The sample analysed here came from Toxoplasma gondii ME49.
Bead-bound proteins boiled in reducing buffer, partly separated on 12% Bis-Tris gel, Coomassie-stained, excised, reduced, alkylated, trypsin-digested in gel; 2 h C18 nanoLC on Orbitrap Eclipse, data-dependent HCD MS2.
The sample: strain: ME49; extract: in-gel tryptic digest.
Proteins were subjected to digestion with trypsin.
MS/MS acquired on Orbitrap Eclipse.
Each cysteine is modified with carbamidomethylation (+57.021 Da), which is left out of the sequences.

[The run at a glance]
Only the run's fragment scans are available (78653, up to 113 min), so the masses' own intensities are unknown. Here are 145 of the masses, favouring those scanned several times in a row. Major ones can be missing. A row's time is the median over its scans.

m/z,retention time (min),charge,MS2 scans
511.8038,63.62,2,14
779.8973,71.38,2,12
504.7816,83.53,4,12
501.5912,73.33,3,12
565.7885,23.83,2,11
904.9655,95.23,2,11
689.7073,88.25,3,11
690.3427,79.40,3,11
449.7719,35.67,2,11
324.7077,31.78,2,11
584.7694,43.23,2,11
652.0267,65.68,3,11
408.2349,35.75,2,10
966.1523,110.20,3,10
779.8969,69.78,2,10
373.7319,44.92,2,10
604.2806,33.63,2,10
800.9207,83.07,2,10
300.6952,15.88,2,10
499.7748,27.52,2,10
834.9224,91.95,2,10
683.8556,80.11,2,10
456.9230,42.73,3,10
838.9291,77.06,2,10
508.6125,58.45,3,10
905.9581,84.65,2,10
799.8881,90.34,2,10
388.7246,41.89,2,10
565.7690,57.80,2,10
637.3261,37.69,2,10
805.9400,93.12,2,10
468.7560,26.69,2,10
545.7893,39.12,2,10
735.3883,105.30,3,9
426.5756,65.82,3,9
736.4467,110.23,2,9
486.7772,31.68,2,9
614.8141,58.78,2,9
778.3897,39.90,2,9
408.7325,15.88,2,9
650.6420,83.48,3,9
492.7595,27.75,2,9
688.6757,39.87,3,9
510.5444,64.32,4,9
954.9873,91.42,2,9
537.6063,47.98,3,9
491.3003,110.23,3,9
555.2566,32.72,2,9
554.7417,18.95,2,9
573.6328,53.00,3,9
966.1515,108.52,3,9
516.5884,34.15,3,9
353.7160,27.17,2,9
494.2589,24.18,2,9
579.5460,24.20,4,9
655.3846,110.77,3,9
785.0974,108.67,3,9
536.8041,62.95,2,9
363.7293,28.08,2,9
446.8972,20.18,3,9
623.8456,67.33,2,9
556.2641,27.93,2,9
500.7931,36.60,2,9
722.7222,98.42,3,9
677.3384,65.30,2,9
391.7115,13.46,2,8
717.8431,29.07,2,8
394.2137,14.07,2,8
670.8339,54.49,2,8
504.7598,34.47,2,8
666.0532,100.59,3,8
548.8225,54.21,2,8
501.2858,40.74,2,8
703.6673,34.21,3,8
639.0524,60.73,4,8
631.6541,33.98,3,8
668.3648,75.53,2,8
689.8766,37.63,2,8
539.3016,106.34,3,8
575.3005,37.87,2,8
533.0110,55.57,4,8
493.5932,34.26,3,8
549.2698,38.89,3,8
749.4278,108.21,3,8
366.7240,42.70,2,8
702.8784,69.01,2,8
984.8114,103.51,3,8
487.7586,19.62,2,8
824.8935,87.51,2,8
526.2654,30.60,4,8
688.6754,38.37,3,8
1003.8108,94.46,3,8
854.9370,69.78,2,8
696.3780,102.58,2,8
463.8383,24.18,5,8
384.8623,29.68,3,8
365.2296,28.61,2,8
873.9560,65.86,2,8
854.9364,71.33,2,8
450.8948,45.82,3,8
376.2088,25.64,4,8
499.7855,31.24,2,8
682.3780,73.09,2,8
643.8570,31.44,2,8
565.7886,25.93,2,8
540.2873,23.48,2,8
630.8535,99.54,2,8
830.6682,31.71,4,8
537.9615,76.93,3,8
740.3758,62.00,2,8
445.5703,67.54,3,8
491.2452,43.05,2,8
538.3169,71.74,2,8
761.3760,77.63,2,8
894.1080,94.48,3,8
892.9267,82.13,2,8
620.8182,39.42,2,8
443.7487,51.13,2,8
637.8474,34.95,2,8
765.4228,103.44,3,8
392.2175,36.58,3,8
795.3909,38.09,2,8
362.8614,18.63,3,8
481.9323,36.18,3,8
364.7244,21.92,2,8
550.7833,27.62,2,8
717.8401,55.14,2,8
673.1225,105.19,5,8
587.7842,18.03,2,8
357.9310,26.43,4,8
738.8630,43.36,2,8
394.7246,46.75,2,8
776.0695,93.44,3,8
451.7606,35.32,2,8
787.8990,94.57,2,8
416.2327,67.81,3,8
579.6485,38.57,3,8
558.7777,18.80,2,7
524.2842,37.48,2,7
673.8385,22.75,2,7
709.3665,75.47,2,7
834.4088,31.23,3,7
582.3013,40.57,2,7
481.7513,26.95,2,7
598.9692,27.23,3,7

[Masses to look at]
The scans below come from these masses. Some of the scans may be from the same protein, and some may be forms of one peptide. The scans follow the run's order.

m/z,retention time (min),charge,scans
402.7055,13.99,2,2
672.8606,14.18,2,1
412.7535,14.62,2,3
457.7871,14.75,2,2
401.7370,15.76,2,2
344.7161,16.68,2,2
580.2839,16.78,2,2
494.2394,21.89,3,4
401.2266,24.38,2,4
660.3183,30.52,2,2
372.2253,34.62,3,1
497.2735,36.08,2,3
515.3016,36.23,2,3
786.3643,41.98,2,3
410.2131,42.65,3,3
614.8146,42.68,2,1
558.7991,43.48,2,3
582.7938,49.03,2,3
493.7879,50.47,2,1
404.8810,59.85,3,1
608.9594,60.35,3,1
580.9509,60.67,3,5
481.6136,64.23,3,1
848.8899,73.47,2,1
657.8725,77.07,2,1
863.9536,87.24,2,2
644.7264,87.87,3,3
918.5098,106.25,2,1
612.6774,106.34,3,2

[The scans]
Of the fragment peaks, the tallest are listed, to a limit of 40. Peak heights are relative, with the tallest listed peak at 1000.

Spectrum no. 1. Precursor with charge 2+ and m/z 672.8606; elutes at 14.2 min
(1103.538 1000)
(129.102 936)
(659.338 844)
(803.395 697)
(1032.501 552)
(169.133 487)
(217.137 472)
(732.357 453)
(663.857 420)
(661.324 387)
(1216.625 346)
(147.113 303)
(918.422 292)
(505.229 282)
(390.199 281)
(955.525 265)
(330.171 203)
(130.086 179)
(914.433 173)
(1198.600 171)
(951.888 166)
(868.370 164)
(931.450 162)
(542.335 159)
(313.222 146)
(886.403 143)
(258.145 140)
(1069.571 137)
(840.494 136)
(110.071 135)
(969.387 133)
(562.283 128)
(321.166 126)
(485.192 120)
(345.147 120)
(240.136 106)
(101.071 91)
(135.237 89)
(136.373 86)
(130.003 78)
Peak annotations: 1103.538 is y11 | 129.102 is y1-H2O | 803.395 is y8 | 1032.501 is y10 | 732.357 is y7 | 663.857 is prec-H2O^2+ | 661.324 is y6 | 1216.625 is y12 | 147.113 is y1 | 505.229 is y4 | 390.199 is y3 | 955.525 is b10 | 130.086 is y1-NH3 | 914.433 is y9-NH3 | 1198.600 is b12 | 931.450 is y9 | 542.335 is b5 | 313.222 is b3 | 258.145 is y2-H2O | 1069.571 is b11 | 840.494 is b9 | 101.071 is Imm-Q
Hits:
- KLATQAAGVDNEK | 0.99
Source protein: DnaK family protein (TGME49_226830, S8F106)
Probably mixed in: IMDEHNQTQDGSPGTEQK, charge 3, m/z 672.30; its peaks: 562.283 is y5 | 659.338 is y6 | 868.370 is b7 | 918.422 is y9

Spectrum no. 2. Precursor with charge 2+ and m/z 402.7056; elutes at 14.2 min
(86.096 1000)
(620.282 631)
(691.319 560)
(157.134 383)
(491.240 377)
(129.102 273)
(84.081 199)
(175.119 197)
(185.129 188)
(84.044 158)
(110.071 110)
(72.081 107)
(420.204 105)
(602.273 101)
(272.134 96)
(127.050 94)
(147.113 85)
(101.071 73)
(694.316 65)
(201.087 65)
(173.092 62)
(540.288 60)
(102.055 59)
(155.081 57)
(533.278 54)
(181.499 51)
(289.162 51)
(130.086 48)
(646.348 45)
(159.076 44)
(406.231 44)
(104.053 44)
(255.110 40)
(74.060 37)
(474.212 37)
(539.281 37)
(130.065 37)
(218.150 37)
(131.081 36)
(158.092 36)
Peak annotations: 86.096 is Imm-L/I | 620.282 is y5 | 691.319 is y6 | 157.134 is a2 | 491.240 is y4 | 175.119 is y1 | 185.129 is b2 | 84.044 is Imm-E-H2O | 420.204 is y3 | 602.273 is y5-H2O | 272.134 is y2-NH3 | 201.087 is int. AE | 173.092 is int. AE-CO | 102.055 is Imm-E | 289.162 is y2 | 104.053 is Imm-M | 474.212 is y4-NH3 | 158.092 is y1-NH3
Hits:
- LAEAMNR | 0.99
Source protein: DnaK family protein (TGME49_226830, S8F106)

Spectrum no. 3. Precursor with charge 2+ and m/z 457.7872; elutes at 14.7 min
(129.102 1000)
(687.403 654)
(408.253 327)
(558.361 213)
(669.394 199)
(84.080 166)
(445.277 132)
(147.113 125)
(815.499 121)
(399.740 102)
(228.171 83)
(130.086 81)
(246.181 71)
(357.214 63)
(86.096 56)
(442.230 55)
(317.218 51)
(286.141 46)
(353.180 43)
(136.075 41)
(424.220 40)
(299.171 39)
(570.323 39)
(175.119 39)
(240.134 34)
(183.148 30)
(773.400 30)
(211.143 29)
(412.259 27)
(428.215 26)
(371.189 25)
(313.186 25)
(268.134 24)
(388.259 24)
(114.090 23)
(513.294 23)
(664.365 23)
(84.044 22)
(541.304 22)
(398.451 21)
Peak annotations: 129.102 is y1-H2O | 687.403 is y7 | 408.253 is y8^2+ | 558.361 is y6 | 669.394 is b7 | 84.080 is Imm-K-NH3 | 445.277 is y5 | 147.113 is y1 | 815.499 is y8 | 399.740 is y8-NH3^2+ | 228.171 is b2 | 130.086 is y1-NH3 | 246.181 is y2 | 357.214 is b3 | 86.096 is Imm-L/I | 317.218 is y3 | 299.171 is int. GAAV | 211.143 is b2-NH3 | 371.189 is int. ELGA | 313.186 is int. LGAA | 388.259 is y4 | 84.044 is Imm-E-H2O
Hits:
- VKELGAAVK | 0.99
Source protein: DnaK family protein (TGME49_226830, S8F106)

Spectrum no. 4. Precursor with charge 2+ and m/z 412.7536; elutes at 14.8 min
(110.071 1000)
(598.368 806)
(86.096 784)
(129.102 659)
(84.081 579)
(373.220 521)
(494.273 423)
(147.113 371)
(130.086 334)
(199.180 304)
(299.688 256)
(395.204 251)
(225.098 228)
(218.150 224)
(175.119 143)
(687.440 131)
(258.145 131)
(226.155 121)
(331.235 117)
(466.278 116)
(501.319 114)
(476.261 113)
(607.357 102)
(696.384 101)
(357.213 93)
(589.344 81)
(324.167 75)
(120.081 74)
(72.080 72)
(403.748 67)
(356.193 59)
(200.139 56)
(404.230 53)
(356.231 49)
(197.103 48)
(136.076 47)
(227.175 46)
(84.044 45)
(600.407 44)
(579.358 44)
Peak annotations: 110.071 is Imm-H | 86.096 is Imm-L/I | 129.102 is y1-H2O | 84.081 is Imm-K-NH3 | 494.273 is b5 | 147.113 is y1 | 130.086 is y1-NH3 | 395.204 is b4 | 225.098 is b2 | 218.150 is y2 | 687.440 is y7 | 258.145 is int. SVA | 331.235 is y3 | 466.278 is a5 | 476.261 is b5-H2O | 607.357 is b6 | 357.213 is int. SVAV | 589.344 is b6-H2O | 324.167 is b3 | 72.080 is Imm-V | 403.748 is prec-H2O^2+ | 200.139 is y2-H2O | 197.103 is a2 | 600.407 is y6 | 579.358 is a6
Hits:
- HSVAVLAK | 0.99
Source protein: DnaK family protein (TGME49_226830, S8F106)

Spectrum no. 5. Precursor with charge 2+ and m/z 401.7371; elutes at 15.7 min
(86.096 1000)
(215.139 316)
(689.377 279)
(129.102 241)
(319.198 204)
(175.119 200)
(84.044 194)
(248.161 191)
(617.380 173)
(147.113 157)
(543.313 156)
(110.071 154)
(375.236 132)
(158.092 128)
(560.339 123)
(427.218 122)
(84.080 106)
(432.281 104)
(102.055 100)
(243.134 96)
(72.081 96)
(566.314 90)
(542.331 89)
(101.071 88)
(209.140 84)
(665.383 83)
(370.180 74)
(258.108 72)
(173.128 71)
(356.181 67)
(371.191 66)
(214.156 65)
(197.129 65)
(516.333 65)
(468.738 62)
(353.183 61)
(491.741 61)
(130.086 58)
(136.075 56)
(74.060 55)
Peak annotations: 86.096 is Imm-L/I | 215.139 is a2 | 689.377 is y6 | 129.102 is y1-H2O | 319.198 is y3 | 84.044 is Imm-E-H2O | 248.161 is y2 | 147.113 is y1 | 543.313 is y5-NH3 | 560.339 is y5 | 84.080 is Imm-K-NH3 | 432.281 is y4 | 102.055 is Imm-E | 243.134 is b2 | 542.331 is y5-H2O | 101.071 is Imm-Q | 258.108 is int. EQ | 371.191 is b3 | 353.183 is b3-H2O | 130.086 is y1-NH3 | 74.060 is Imm-T
Hits:
- LEQIATK | 0.99
Source protein: DnaK family protein (TGME49_226830, S8F106)

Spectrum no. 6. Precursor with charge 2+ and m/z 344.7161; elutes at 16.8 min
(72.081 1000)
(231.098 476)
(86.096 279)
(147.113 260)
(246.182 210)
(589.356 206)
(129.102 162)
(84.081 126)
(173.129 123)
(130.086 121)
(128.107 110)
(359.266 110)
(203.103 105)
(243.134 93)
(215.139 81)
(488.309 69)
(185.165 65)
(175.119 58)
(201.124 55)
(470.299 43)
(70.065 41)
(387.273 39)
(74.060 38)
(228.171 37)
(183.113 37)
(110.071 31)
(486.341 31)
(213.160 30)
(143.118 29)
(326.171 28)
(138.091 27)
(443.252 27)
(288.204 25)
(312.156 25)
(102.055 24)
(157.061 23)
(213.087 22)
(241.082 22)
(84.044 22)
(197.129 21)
Peak annotations: -
Hits: unassigned

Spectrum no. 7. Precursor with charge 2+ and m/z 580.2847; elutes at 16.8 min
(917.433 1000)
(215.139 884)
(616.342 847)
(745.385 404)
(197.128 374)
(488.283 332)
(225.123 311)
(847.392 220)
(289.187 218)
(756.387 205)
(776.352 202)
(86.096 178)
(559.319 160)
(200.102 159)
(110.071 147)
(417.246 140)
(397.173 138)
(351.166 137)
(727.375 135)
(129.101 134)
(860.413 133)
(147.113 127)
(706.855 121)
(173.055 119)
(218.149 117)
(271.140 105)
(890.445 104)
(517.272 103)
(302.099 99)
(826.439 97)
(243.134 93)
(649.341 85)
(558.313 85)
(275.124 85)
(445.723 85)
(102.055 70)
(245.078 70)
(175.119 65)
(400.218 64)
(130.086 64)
Peak annotations: 917.433 is y10 | 215.139 is a2 | 616.342 is y7 | 745.385 is y8 | 488.283 is y5 | 225.123 is b2-H2O | 289.187 is y3 | 86.096 is Imm-L/I | 559.319 is y6 | 417.246 is y4 | 397.173 is b4-H2O | 727.375 is y8-H2O | 129.101 is y1-H2O | 860.413 is y9 | 147.113 is y1 | 173.055 is int. GD | 218.149 is y2 | 271.140 is int. AAQ | 302.099 is int. GDE | 243.134 is b2 | 102.055 is a1 | 245.078 is int. DE | 400.218 is y4-NH3 | 130.086 is y1-NH3
Hits:
- ELGDEGAAQAAK | 0.99
Source protein: DnaK family protein (TGME49_226830, S8F106)
Probably mixed in: AAGLASGDSPASR, charge 2, m/z 580.29; its peaks: 175.119 is y1 | 200.102 is b3 | 517.272 is y5 | 776.352 is y8 | 847.392 is y9

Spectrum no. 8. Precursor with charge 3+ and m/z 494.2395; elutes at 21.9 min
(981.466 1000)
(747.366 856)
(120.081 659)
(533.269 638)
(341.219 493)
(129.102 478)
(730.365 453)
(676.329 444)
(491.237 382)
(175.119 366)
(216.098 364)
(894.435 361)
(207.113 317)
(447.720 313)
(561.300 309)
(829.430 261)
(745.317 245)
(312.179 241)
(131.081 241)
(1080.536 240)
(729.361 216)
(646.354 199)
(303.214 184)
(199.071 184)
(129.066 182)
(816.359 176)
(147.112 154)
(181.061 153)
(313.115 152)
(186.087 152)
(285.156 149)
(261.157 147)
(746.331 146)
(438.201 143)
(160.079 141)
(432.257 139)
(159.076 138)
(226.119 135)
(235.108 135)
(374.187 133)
Peak annotations: 981.466 is y8 | 747.366 is y6 | 120.081 is Imm-F | 676.329 is y5 | 491.237 is y8^2+ | 175.119 is y1 | 216.098 is b2 | 894.435 is y7 | 207.113 is int. SF-CO | 447.720 is y7^2+ | 561.300 is y4 | 1080.536 is y9 | 729.361 is y6-H2O | 303.214 is y2 | 199.071 is b2-NH3 | 313.115 is b3-NH3 | 186.087 is int. NA | 285.156 is int. NAV | 432.257 is y3 | 235.108 is int. SF | 374.187 is y6^2+
Hits:
- TNNAVSFADEEKR | 0.99
Source protein: DnaK family protein (TGME49_226830, S8F106)

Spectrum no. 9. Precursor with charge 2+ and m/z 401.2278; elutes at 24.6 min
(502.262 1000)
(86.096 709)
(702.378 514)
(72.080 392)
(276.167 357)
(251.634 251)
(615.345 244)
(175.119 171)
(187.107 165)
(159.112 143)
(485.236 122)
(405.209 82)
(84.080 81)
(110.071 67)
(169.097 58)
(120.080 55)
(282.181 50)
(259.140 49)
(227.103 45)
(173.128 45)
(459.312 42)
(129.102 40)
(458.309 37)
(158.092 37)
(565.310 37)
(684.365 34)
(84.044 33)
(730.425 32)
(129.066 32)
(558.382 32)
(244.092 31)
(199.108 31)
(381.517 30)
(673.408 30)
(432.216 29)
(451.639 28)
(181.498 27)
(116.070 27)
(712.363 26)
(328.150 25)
Peak annotations: 502.262 is y4 | 86.096 is Imm-L/I | 702.378 is y6 | 72.080 is Imm-V | 276.167 is y2 | 251.634 is y4^2+ | 615.345 is y5 | 175.119 is y1 | 187.107 is b2 | 159.112 is a2 | 485.236 is y4-NH3 | 405.209 is y3 | 169.097 is b2-H2O | 282.181 is b3-H2O | 259.140 is y2-NH3 | 227.103 is int. PE | 158.092 is y1-NH3 | 684.365 is y6-H2O | 84.044 is Imm-E-H2O | 199.108 is int. PE-CO | 328.150 is int. PET
Hits:
- VSLPETR | 0.99
Source protein: DnaK family protein (TGME49_226830, S8F106)

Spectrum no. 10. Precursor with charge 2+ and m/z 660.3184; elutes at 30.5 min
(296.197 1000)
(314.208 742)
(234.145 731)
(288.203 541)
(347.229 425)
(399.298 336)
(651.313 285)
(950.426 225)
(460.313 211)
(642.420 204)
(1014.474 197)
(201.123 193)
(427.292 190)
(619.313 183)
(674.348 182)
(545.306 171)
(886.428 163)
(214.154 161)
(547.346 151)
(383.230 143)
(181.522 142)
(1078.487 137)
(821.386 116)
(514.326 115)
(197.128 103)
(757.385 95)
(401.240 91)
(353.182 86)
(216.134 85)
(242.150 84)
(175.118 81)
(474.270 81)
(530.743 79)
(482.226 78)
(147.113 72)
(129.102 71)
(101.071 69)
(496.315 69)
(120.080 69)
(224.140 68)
Peak annotations: 288.203 is y2 | 651.313 is prec-H2O^2+ | 950.426 is y8 | 674.348 is y6 | 545.306 is y5 | 886.428 is y8-CH4SO | 214.154 is a2 | 1078.487 is y9 | 821.386 is y7 | 757.385 is y7-CH4SO | 353.182 is b3-NH3 | 242.150 is b2 | 175.118 is y1 | 474.270 is y4 | 530.743 is y9-H2O^2+ | 482.226 is b4-NH3 | 101.071 is a1 | 224.140 is b2-H2O
Hits:
- QLQEM[Oxidation]EAADLR | 0.99
Source protein: DnaK family protein (TGME49_226830, S8F106)

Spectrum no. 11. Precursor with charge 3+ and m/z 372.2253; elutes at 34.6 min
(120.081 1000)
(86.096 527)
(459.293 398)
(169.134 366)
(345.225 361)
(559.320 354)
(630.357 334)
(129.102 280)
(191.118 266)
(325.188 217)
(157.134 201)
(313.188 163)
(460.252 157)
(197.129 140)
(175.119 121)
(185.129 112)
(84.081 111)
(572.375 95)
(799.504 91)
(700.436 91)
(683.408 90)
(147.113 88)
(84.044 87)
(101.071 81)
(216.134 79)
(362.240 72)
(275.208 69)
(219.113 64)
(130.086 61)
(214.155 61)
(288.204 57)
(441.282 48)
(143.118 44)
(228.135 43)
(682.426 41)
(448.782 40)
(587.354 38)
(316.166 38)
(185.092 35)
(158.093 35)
Peak annotations: 120.081 is Imm-F | 86.096 is Imm-L/I | 459.293 is y4 | 169.134 is int. PV-CO | 129.102 is y1-H2O | 191.118 is a2 | 325.188 is int. PVQ | 313.188 is int. PSK | 197.129 is int. PV | 84.081 is Imm-K-NH3 | 572.375 is y5 | 799.504 is y7 | 700.436 is y6 | 683.408 is y6-NH3 | 147.113 is y1 | 84.044 is Imm-Q-NH3 | 101.071 is Imm-Q | 216.134 is int. SK | 362.240 is y3 | 275.208 is y2 | 219.113 is b2 | 130.086 is y1-NH3 | 441.282 is y4-H2O | 228.135 is int. VQ | 682.426 is y6-H2O | 448.782 is y8^2+ | 316.166 is b3 | 185.092 is int. PS
Hits:
- FAPVQLPSKK | 0.99
Source protein: DnaK family protein (TGME49_226830, S8F106)
Probably mixed in: LAVDGLR, charge 2, m/z 372.22; its peaks: 175.119 is y1 | 185.129 is b2 | 288.204 is y2 | 345.225 is y3 | 460.252 is y4 | 559.320 is y5 | 630.357 is y6

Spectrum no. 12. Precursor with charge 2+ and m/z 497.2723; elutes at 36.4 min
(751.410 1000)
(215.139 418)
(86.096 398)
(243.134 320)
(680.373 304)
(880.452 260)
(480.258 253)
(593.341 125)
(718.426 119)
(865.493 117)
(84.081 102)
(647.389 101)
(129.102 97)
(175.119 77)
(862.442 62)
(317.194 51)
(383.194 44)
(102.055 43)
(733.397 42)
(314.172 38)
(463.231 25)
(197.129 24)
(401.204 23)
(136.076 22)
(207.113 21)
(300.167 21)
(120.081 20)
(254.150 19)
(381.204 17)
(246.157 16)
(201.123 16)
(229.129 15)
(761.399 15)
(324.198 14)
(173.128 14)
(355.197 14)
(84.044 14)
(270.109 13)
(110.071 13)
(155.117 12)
Peak annotations: 751.410 is y7 | 215.139 is a2 | 86.096 is Imm-L/I | 243.134 is b2 | 680.373 is y6 | 880.452 is y8 | 480.258 is y4 | 593.341 is y5 | 175.119 is y1 | 862.442 is y8-H2O | 317.194 is y3 | 383.194 is b4-H2O | 102.055 is Imm-E | 733.397 is y7-H2O | 314.172 is b3 | 463.231 is y4-NH3 | 401.204 is b4 | 136.076 is Imm-Y | 300.167 is y3-NH3 | 246.157 is y2 | 201.123 is int. SI | 229.129 is y2-NH3 | 173.128 is int. SI-CO | 84.044 is Imm-E-H2O
Hits:
- LEASIYAAR | 0.99
Source protein: DnaK family protein (TGME49_226830, S8F106)

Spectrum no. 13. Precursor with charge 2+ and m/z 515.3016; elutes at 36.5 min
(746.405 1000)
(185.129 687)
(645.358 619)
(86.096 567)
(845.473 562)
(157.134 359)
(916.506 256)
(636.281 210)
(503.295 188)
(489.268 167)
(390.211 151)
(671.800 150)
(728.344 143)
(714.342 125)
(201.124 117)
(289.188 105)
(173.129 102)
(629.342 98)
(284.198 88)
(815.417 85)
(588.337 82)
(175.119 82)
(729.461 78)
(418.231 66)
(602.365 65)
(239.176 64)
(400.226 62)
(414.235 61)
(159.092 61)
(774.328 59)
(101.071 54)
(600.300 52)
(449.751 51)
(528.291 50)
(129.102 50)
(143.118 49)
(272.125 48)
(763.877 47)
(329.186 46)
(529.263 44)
Peak annotations: 746.405 is y8 | 185.129 is b2 | 645.358 is y7 | 86.096 is Imm-L/I | 845.473 is y9 | 157.134 is a2 | 916.506 is y10 | 489.268 is y5 | 201.124 is y2-NH3 | 289.188 is y3 | 284.198 is b3 | 588.337 is y6 | 418.231 is y4 | 414.235 is y9-H2O^2+ | 449.751 is y10-H2O^2+ | 129.102 is y1-H2O | 272.125 is int. AEA
Hits:
- LAVTGVAEAAK | 0.99
Source protein: DnaK family protein (TGME49_226830, S8F106)

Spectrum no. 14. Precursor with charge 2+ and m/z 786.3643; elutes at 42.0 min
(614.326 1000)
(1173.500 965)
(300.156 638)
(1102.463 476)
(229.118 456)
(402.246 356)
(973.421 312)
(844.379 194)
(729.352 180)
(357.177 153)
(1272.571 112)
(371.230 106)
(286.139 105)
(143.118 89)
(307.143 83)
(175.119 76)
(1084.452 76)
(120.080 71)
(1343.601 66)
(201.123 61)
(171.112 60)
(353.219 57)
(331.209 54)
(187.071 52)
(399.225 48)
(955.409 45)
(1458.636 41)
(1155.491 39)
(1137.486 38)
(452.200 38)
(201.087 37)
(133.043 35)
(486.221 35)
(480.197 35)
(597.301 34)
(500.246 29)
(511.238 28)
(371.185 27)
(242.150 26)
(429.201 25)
Peak annotations: 614.326 is y6 | 1173.500 is y11 | 300.156 is b3 | 1102.463 is y10 | 229.118 is b2 | 402.246 is y4 | 973.421 is y9 | 844.379 is y8 | 729.352 is y7 | 357.177 is int. DAVA | 1272.571 is y12 | 371.230 is a4 | 286.139 is int. DAV | 143.118 is int. AV-CO | 175.119 is y1 | 1084.452 is y10-H2O | 1343.601 is y13 | 201.123 is a2 | 171.112 is int. AV | 331.209 is y3 | 187.071 is int. DA | 399.225 is b4 | 955.409 is y9-H2O | 1458.636 is y14 | 1155.491 is y11-H2O | 201.087 is int. AE | 597.301 is y6-NH3 | 500.246 is y5-NH3 | 242.150 is int. AVA | 429.201 is int. VAEE
Hits:
- IDAVAEEDDPDAGVR | 0.99
Source protein: DnaK family protein (TGME49_226830, S8F106)

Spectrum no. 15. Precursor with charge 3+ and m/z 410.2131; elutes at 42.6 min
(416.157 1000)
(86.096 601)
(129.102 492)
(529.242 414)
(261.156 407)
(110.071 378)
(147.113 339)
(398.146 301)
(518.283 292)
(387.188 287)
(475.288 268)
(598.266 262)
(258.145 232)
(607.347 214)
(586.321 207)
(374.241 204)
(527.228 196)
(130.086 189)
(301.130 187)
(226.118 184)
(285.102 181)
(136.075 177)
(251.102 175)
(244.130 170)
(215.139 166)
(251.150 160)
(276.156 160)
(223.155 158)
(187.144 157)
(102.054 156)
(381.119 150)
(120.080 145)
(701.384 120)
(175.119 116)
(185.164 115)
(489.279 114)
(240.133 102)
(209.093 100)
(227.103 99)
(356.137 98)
Peak annotations: 86.096 is Imm-L/I | 129.102 is y1-H2O | 110.071 is Imm-H | 147.113 is y1 | 518.283 is y4 | 387.188 is y3-H2O | 598.266 is b5 | 258.145 is y2-H2O | 527.228 is b4 | 130.086 is y1-NH3 | 285.102 is b2 | 276.156 is y2 | 102.054 is Imm-E
Hits:
- M[Oxidation]HLEALLEEK | 0.99
Source protein: DnaK family protein (TGME49_226830, S8F106)
Probably mixed in: DYHIPETLNK, charge 3, m/z 410.54; its peaks: 261.156 is y2 | 374.241 is y3 | 416.157 is b3 | 475.288 is y4 | 529.242 is b4 | 701.384 is y6

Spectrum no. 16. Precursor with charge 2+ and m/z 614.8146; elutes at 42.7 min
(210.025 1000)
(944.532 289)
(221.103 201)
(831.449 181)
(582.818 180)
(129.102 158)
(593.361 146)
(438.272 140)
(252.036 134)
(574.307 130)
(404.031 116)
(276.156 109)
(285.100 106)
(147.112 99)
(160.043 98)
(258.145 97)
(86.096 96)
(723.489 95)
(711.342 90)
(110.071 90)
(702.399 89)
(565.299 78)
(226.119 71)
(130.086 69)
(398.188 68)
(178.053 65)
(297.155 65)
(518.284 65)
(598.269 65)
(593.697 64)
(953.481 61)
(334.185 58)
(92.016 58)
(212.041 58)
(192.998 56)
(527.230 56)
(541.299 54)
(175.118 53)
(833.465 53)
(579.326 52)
The same neutral mass as scan 15, at another charge and at about the same time. Shared peaks include scan 15's b2, b4, b5, y1, y2 and y4.
Peak annotations: 944.532 is y8 | 221.103 is b2-CH4SO | 831.449 is y7 | 582.818 is prec-CH4SO^2+ | 129.102 is y1-H2O | 276.156 is y2 | 285.100 is b2 | 147.112 is y1 | 258.145 is y2-H2O | 86.096 is Imm-L/I | 711.342 is b6 | 110.071 is Imm-H | 702.399 is y6 | 130.086 is y1-NH3 | 398.188 is b3 | 518.284 is y4 | 598.269 is b5 | 953.481 is b8 | 527.230 is b4 | 541.299 is y9^2+
Hits:
- M[Oxidation]HLEALLEEK | 0.99
Source protein: DnaK family protein (TGME49_226830, S8F106)

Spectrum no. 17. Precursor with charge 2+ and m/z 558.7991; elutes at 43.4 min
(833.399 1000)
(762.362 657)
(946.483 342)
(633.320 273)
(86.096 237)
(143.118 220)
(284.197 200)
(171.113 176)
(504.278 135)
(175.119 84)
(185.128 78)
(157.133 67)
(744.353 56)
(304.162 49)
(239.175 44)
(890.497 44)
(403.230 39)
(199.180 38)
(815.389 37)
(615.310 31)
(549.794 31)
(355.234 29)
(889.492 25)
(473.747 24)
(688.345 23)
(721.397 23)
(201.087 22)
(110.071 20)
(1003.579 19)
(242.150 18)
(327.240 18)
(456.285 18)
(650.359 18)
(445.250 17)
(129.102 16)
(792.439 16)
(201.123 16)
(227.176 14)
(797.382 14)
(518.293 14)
Peak annotations: 833.399 is y7 | 762.362 is y6 | 946.483 is y8 | 633.320 is y5 | 86.096 is Imm-L/I | 143.118 is a2 | 284.197 is b3 | 171.113 is b2 | 504.278 is y4 | 175.119 is y1 | 185.128 is int. LA | 157.133 is int. LA-CO | 744.353 is y6-H2O | 304.162 is y2 | 403.230 is y3 | 199.180 is int. LL-CO | 815.389 is y7-H2O | 615.310 is y5-H2O | 549.794 is prec-H2O^2+ | 355.234 is b4 | 473.747 is y8^2+ | 201.087 is int. AE | 327.240 is a4 | 201.123 is int. TV | 227.176 is int. LL
Hits:
- GLLAEETVER | 0.99
Source protein: DnaK family protein (TGME49_226830, S8F106)
Probably mixed in: VAGPAALQAYR, charge 2, m/z 558.81; its peaks: 650.359 is y5 | 721.397 is y6 | 792.439 is y7 | 889.492 is y8

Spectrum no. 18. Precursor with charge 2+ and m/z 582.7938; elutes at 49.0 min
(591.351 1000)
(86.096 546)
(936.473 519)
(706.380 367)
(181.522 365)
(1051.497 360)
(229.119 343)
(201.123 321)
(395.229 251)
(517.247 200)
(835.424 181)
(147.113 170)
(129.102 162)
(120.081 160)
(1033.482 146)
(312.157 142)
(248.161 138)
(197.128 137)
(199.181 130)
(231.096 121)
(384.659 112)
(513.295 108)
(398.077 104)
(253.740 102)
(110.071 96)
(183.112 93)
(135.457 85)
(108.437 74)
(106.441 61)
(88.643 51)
Peak annotations: 591.351 is y5 | 86.096 is Imm-L/I | 936.473 is y8 | 706.380 is y6 | 1051.497 is y9 | 229.119 is b2 | 201.123 is a2 | 395.229 is y3 | 517.247 is y9-H2O^2+ | 835.424 is y7 | 147.113 is y1 | 129.102 is y1-H2O | 120.081 is Imm-F | 1033.482 is y9-H2O | 312.157 is b3-H2O | 248.161 is y2 | 197.128 is int. PV | 231.096 is int. TE
Hits:
- LDTEDPVFTK | 0.99
Source protein: DnaK family protein (TGME49_226830, S8F106)

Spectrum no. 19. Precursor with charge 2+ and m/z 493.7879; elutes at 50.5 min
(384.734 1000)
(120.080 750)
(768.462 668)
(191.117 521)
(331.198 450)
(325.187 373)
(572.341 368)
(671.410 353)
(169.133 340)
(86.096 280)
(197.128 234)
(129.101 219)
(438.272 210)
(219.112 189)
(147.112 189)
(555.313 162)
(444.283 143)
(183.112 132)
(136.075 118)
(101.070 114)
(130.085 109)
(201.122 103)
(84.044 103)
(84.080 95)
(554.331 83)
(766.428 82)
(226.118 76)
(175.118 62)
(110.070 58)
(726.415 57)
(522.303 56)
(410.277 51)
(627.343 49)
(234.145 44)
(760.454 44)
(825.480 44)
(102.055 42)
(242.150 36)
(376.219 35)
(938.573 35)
Relative to scan 11, this peptide measures about 128.09 Da lighter. Shared peaks include that scan's b2 and y1. Shifted by that mass: that scan's y3 to 234.145 (y2 here), y4 to 331.198 (y3 here), y5 to 444.283 (y4 here), y6 to 572.341 (y5 here), y7 to 671.410 (y6 here).
Peak annotations: 384.734 is y7^2+ | 120.080 is Imm-F | 768.462 is y7 | 191.117 is a2 | 331.198 is y3 | 325.187 is int. PVQ | 572.341 is y5 | 671.410 is y6 | 169.133 is int. PV-CO | 86.096 is Imm-L/I | 197.128 is int. PV | 129.101 is y1-H2O | 438.272 is int. PVQL | 219.112 is b2 | 147.112 is y1 | 555.313 is y5-NH3 | 444.283 is y4 | 101.070 is Imm-Q | 130.085 is y1-NH3 | 84.044 is Imm-Q-NH3 | 84.080 is Imm-K-NH3 | 554.331 is y5-H2O | 234.145 is y2 | 242.150 is int. QL | 376.219 is y7-NH3^2+
Hits:
- FAPVQLPSK | 0.99
Source protein: DnaK family protein (TGME49_226830, S8F106)

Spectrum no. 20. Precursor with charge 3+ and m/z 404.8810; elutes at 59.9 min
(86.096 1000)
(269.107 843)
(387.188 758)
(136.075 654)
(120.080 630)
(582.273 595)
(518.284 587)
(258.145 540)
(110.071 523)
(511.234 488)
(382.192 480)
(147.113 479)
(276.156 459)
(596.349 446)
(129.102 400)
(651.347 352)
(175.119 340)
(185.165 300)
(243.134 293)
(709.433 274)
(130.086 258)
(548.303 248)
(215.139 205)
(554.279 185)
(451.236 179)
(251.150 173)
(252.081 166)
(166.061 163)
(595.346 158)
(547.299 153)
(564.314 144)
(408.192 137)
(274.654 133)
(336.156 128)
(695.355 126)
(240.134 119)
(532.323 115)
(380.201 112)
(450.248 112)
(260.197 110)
Relative to scan 16, the neutral mass is about 15.99 Da lighter. Shared peaks include that scan's y1, y2 and y4. Moved by the same mass: scan 16's b2 to 269.107, b3 to 382.192, b4 to 511.234, b5 to 582.273, b6 to 695.355.
Peak annotations: 86.096 is Imm-L/I | 269.107 is b2 | 387.188 is y3-H2O | 582.273 is b5 | 518.284 is y4 | 258.145 is y2-H2O | 110.071 is Imm-H | 511.234 is b4 | 382.192 is b3 | 147.113 is y1 | 276.156 is y2 | 129.102 is y1-H2O | 243.134 is int. LE | 130.086 is y1-NH3 | 215.139 is int. LE-CO | 554.279 is a5 | 251.150 is int. HL | 695.355 is b6
Hits:
- MHLEALLEEK | 0.99
Source protein: DnaK family protein (TGME49_226830, S8F106)

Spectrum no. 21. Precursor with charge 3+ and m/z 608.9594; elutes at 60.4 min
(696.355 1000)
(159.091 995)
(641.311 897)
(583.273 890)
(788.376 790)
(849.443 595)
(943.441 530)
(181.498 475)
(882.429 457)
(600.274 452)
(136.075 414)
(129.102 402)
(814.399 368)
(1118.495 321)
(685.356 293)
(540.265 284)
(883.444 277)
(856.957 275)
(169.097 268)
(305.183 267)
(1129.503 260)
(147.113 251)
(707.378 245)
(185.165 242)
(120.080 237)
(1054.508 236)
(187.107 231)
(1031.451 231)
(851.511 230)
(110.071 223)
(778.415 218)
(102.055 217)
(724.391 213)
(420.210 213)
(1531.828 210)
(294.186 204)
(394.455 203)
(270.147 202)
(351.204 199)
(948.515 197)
Peak annotations: 696.355 is y6 | 159.091 is Imm-W | 583.273 is y5 | 943.441 is b8 | 882.429 is y7 | 136.075 is Imm-Y | 129.102 is y1-H2O | 814.399 is b7 | 685.356 is b6 | 305.183 is y3 | 1129.503 is b9 | 147.113 is y1 | 120.080 is b2-H2O^2+ | 102.055 is Imm-E | 420.210 is y4
Hits:
- KQLEADEEWIYDSAK | 0.99
Source protein: DnaK family protein (TGME49_226830, S8F106)

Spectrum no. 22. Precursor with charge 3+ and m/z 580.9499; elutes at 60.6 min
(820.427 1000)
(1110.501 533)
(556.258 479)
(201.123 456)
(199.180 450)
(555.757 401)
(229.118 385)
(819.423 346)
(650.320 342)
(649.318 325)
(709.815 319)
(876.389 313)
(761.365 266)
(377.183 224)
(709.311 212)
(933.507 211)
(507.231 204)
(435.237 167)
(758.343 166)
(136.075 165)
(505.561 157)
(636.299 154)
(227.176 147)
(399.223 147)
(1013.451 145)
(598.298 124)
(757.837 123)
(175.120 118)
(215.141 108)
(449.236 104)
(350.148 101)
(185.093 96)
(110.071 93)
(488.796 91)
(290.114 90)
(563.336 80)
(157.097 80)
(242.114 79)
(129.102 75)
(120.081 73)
Peak annotations: 1110.501 is y8 | 556.258 is y8^2+ isotope | 199.180 is a2 | 555.757 is y8^2+ | 709.815 is y11^2+ isotope | 876.389 is y6 | 761.365 is y5 | 709.311 is y11^2+ | 507.231 is y7^2+ | 435.237 is y3 | 758.343 is y12^2+ isotope | 136.075 is Imm-Y | 505.561 is y12^3+ | 227.176 is b2 | 1013.451 is y7 | 598.298 is y4 | 757.837 is y12^2+ | 175.120 is y1 | 350.148 is int. PHD | 110.071 is Imm-H | 242.114 is int. PSG
Hits:
- LLPSGYPHDYYPYR | 0.99
Source protein: DnaK family protein (TGME49_226830, S8F106)
Probably mixed in: DLIGIAETGSGK, charge 2, m/z 580.81; its peaks: 229.118 is b2 | 399.223 is b4 | 449.236 is y5 | 649.318 is y7 | 819.423 is y9

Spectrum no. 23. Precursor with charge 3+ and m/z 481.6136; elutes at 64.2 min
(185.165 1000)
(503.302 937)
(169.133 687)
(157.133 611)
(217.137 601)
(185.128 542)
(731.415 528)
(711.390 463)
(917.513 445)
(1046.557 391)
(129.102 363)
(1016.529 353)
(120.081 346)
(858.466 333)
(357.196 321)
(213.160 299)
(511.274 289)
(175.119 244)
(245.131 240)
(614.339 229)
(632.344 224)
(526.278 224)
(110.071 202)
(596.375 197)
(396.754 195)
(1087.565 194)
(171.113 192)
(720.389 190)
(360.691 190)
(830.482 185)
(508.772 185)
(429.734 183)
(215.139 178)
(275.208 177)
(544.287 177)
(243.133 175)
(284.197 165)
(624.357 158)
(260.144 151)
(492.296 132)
Peak annotations: 185.165 is a2 | 503.302 is y4 | 731.415 is y6 | 917.513 is y8 | 1046.557 is y9 | 129.102 is y1-H2O | 357.196 is int. PMK | 213.160 is b2 | 614.339 is y5-H2O | 632.344 is y5 | 830.482 is y7 | 275.208 is y2 | 284.197 is b3
Hits:
- LVALESVVEPMKK | 0.99
Source protein: DnaK family protein (TGME49_226830, S8F106)
Probably mixed in: LMLAGTFSLHQAR, charge 3, m/z 482.26; its peaks: 175.119 is y1 | 245.131 is b2 | 511.274 is y4 | 624.357 is y5 | 711.390 is y6 | 1016.529 is y9 | 1087.565 is y10

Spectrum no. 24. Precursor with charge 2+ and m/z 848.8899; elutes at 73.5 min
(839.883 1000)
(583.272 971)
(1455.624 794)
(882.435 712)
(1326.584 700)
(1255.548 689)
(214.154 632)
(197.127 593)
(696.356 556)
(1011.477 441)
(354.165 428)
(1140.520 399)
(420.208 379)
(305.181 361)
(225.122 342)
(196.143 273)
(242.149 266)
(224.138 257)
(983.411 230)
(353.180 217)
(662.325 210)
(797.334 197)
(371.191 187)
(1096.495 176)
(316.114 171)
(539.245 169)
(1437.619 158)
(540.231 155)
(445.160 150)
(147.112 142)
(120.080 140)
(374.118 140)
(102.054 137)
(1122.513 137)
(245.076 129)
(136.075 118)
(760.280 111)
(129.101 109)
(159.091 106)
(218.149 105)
Relative to scan 21, this peptide measures about 128.09 Da lighter. Recurring here: that scan's y1, y3, y4, y5, y6 and y7.
Peak annotations: 839.883 is prec-H2O^2+ | 583.272 is y5 | 1455.624 is y12 | 882.435 is y7 | 1326.584 is y11 | 1255.548 is y10 | 214.154 is a2 | 696.356 is y6 | 1011.477 is y8 | 354.165 is b3-NH3 | 1140.520 is y9 | 420.208 is y4 | 305.181 is y3 | 225.122 is b2-NH3 | 242.149 is b2 | 224.138 is b2-H2O | 983.411 is b8-H2O | 353.180 is b3-H2O | 797.334 is b7-H2O | 371.191 is b3 | 1096.495 is b9-H2O | 316.114 is int. EAD | 539.245 is b5-H2O | 1437.619 is y12-H2O | 540.231 is b5-NH3 | 147.112 is y1 | 374.118 is int. DEE | 102.054 is Imm-E | 1122.513 is y9-H2O | 245.076 is int. DE | 136.075 is Imm-Y | 129.101 is y1-H2O | 159.091 is Imm-W | 218.149 is y2
Hits:
- QLEADEEWIYDSAK | 0.99
Source protein: DnaK family protein (TGME49_226830, S8F106)

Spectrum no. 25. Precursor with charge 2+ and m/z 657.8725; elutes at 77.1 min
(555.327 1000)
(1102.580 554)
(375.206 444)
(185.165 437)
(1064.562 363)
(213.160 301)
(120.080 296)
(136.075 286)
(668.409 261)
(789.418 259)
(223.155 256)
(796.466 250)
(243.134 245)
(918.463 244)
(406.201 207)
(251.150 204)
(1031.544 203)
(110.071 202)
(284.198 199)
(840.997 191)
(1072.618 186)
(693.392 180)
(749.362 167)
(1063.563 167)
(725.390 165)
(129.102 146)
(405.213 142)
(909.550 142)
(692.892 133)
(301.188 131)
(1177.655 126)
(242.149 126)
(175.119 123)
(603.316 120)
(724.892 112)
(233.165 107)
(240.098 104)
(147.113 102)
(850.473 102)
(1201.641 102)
Compared with scan 23, this peptide measures about 128.09 Da lighter. Shared peaks include that scan's b2 and b3. Moved by the same mass: that scan's y4 to 375.206 (y3 here), y6 to 603.316 (y5 here), y8 to 789.418 (y7 here), y9 to 918.463 (y8 here).
Peak annotations: 1102.580 is y10 | 375.206 is y3 | 185.165 is a2 | 213.160 is b2 | 789.418 is y7 | 918.463 is y8 | 1031.544 is y9 | 284.198 is b3 | 129.102 is y1-H2O | 603.316 is y5 | 147.113 is y1 | 1201.641 is y11
Hits:
- LVALESVVEPMK | 0.99
Source protein: DnaK family protein (TGME49_226830, S8F106)

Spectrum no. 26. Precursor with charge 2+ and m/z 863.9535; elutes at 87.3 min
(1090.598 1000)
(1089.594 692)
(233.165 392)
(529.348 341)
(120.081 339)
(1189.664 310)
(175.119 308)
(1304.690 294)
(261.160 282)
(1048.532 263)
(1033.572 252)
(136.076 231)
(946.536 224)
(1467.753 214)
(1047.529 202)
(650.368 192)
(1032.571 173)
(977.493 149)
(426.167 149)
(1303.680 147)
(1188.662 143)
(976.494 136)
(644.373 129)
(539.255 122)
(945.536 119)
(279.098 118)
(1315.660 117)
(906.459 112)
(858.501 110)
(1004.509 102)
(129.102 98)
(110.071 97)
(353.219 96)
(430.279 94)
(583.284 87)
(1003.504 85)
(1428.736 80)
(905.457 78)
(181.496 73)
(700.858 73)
Peak annotations: 1089.594 is y11 | 233.165 is a2 | 529.348 is y5 | 120.081 is Imm-F | 175.119 is y1 | 261.160 is b2 | 136.076 is Imm-Y | 1032.571 is y10 | 426.167 is int. FYD | 1303.680 is y13 | 1188.662 is y12 | 644.373 is y6 | 539.255 is b4 | 945.536 is y9 | 279.098 is int. YD | 858.501 is y8 | 430.279 is y4
Hits:
- LFYDVGSSTIDVGVVR | 0.99
Source protein: DnaK family protein (TGME49_226830, S8F106)

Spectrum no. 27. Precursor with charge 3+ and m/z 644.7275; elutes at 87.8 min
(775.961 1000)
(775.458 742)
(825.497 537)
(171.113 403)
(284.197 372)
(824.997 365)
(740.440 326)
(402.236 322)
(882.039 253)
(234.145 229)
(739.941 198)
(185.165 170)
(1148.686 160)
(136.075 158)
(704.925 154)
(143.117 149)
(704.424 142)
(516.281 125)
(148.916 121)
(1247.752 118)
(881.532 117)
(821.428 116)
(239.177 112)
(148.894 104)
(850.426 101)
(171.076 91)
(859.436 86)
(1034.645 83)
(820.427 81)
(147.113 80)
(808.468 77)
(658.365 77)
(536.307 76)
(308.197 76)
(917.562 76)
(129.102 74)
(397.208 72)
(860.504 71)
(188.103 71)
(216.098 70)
Peak annotations: 775.961 is y15^2+ isotope | 775.458 is y15^2+ | 825.497 is y16^2+ isotope | 171.113 is b2 | 284.197 is b3 | 824.997 is y16^2+ | 740.440 is y14^2+ isotope | 402.236 is y4 | 234.145 is y2 | 739.941 is y14^2+ | 704.925 is y13^2+ isotope | 143.117 is a2 | 704.424 is y13^2+ | 516.281 is y5 | 881.532 is y17^2+ | 147.113 is y1 | 129.102 is y1-H2O
Hits:
- VALVAAGRPIEILLNPASK | 0.99
Source protein: DnaK family protein (TGME49_226830, S8F106)

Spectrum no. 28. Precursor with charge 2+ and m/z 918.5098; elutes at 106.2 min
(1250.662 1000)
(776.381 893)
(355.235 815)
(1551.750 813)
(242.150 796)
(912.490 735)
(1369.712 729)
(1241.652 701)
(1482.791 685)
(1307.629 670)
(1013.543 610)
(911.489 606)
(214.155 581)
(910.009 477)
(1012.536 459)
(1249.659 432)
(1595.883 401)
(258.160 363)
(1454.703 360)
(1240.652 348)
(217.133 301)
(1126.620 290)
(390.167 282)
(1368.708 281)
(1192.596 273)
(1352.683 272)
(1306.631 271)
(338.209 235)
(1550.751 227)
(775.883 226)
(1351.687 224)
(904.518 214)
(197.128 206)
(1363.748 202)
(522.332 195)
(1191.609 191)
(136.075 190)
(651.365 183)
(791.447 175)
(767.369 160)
Peak annotations: 355.235 is b3 | 242.150 is b2 | 911.489 is y7 | 214.155 is a2 | 1012.536 is y8 | 1240.652 is y10 | 390.167 is int. PYE | 1368.708 is y11 | 1352.683 is y11-NH3 isotope | 338.209 is b3-NH3 | 1351.687 is y11-NH3 | 522.332 is y4 | 136.075 is Imm-Y
Hits:
- QLLLQDITPYEYLVK | 0.99
Source protein: DnaK family protein (TGME49_226830, S8F106)

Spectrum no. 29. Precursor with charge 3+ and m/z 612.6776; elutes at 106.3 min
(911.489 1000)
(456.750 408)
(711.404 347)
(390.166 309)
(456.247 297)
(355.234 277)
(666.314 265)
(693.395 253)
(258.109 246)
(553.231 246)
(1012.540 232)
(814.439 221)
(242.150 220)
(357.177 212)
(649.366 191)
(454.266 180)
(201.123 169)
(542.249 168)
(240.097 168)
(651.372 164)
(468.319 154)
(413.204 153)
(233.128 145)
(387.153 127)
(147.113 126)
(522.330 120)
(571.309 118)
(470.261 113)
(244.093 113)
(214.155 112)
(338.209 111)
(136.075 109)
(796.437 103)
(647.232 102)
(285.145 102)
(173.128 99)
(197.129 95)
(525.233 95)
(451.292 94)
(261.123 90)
Same neutral mass as scan 28, in a different charge state and at about the same time. Shared peaks include scan 28's b2, b3, y4, y7 and y8.
Peak annotations: 911.489 is y7 | 711.404 is b6 | 390.166 is int. PYE | 456.247 is y7^2+ | 355.234 is b3 | 666.314 is int. PYEYL | 693.395 is b6-H2O | 553.231 is int. PYEY | 1012.540 is y8 | 814.439 is y6 | 242.150 is b2 | 357.177 is int. LQD | 651.372 is y5 | 468.319 is b4 | 233.128 is int. PY-CO | 147.113 is y1 | 522.330 is y4 | 470.261 is int. LLQD | 244.093 is int. QD | 214.155 is a2 | 338.209 is b3-NH3 | 136.075 is Imm-Y | 451.292 is b4-NH3 | 261.123 is int. PY
Hits:
- QLLLQDITPYEYLVK | 0.99
Source protein: DnaK family protein (TGME49_226830, S8F106)

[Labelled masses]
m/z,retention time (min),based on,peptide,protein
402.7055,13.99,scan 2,LAEAMNR,DnaK family protein (S8F106)
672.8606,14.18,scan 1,KLATQAAGVDNEK,DnaK family protein (S8F106)
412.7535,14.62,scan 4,HSVAVLAK,DnaK family protein (S8F106)
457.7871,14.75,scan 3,VKELGAAVK,DnaK family protein (S8F106)
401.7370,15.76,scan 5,LEQIATK,DnaK family protein (S8F106)
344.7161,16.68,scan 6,unlabelled,-
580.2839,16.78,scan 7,ELGDEGAAQAAK,DnaK family protein (S8F106)
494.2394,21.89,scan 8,TNNAVSFADEEKR,DnaK family protein (S8F106)
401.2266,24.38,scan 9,VSLPETR,DnaK family protein (S8F106)
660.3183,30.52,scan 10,QLQEM[Oxidation]EAADLR,DnaK family protein (S8F106)
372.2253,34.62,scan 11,FAPVQLPSKK,DnaK family protein (S8F106)
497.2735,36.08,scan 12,LEASIYAAR,DnaK family protein (S8F106)
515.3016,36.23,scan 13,LAVTGVAEAAK,DnaK family protein (S8F106)
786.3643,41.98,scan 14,IDAVAEEDDPDAGVR,DnaK family protein (S8F106)
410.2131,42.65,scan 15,M[Oxidation]HLEALLEEK,DnaK family protein (S8F106)
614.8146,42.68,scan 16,M[Oxidation]HLEALLEEK,DnaK family protein (S8F106)
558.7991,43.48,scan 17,GLLAEETVER,DnaK family protein (S8F106)
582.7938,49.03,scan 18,LDTEDPVFTK,DnaK family protein (S8F106)
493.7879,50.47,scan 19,FAPVQLPSK,DnaK family protein (S8F106)
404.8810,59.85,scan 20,MHLEALLEEK,DnaK family protein (S8F106)
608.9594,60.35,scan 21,KQLEADEEWIYDSAK,DnaK family protein (S8F106)
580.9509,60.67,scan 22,LLPSGYPHDYYPYR,DnaK family protein (S8F106)
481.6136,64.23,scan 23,LVALESVVEPMKK,DnaK family protein (S8F106)
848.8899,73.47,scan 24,QLEADEEWIYDSAK,DnaK family protein (S8F106)
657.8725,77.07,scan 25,LVALESVVEPMK,DnaK family protein (S8F106)
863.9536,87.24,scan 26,LFYDVGSSTIDVGVVR,DnaK family protein (S8F106)
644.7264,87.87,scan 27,VALVAAGRPIEILLNPASK,DnaK family protein (S8F106)
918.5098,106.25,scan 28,QLLLQDITPYEYLVK,DnaK family protein (S8F106)
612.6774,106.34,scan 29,QLLLQDITPYEYLVK,DnaK family protein (S8F106)

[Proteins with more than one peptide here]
- Scans 1, 2, 3, 4, 5, 7, 8, 9, 10, 11, 12, 13, 14, 15, 16, 17, 18, 19, 20, 21, 22, 23, 24, 25, 26, 27, 28 and 29: 25 peptides of DnaK family protein (TGME49_226830, S8F106). These scans cover residues 71-89, 92-116, 158-171, 179-186, 206-218, 276-301, 391-400, 481-510, 557-567, 693-703, 707-739, 744-758, 769-781, 807-813, 847-856 and 863-871 of its 938 residues.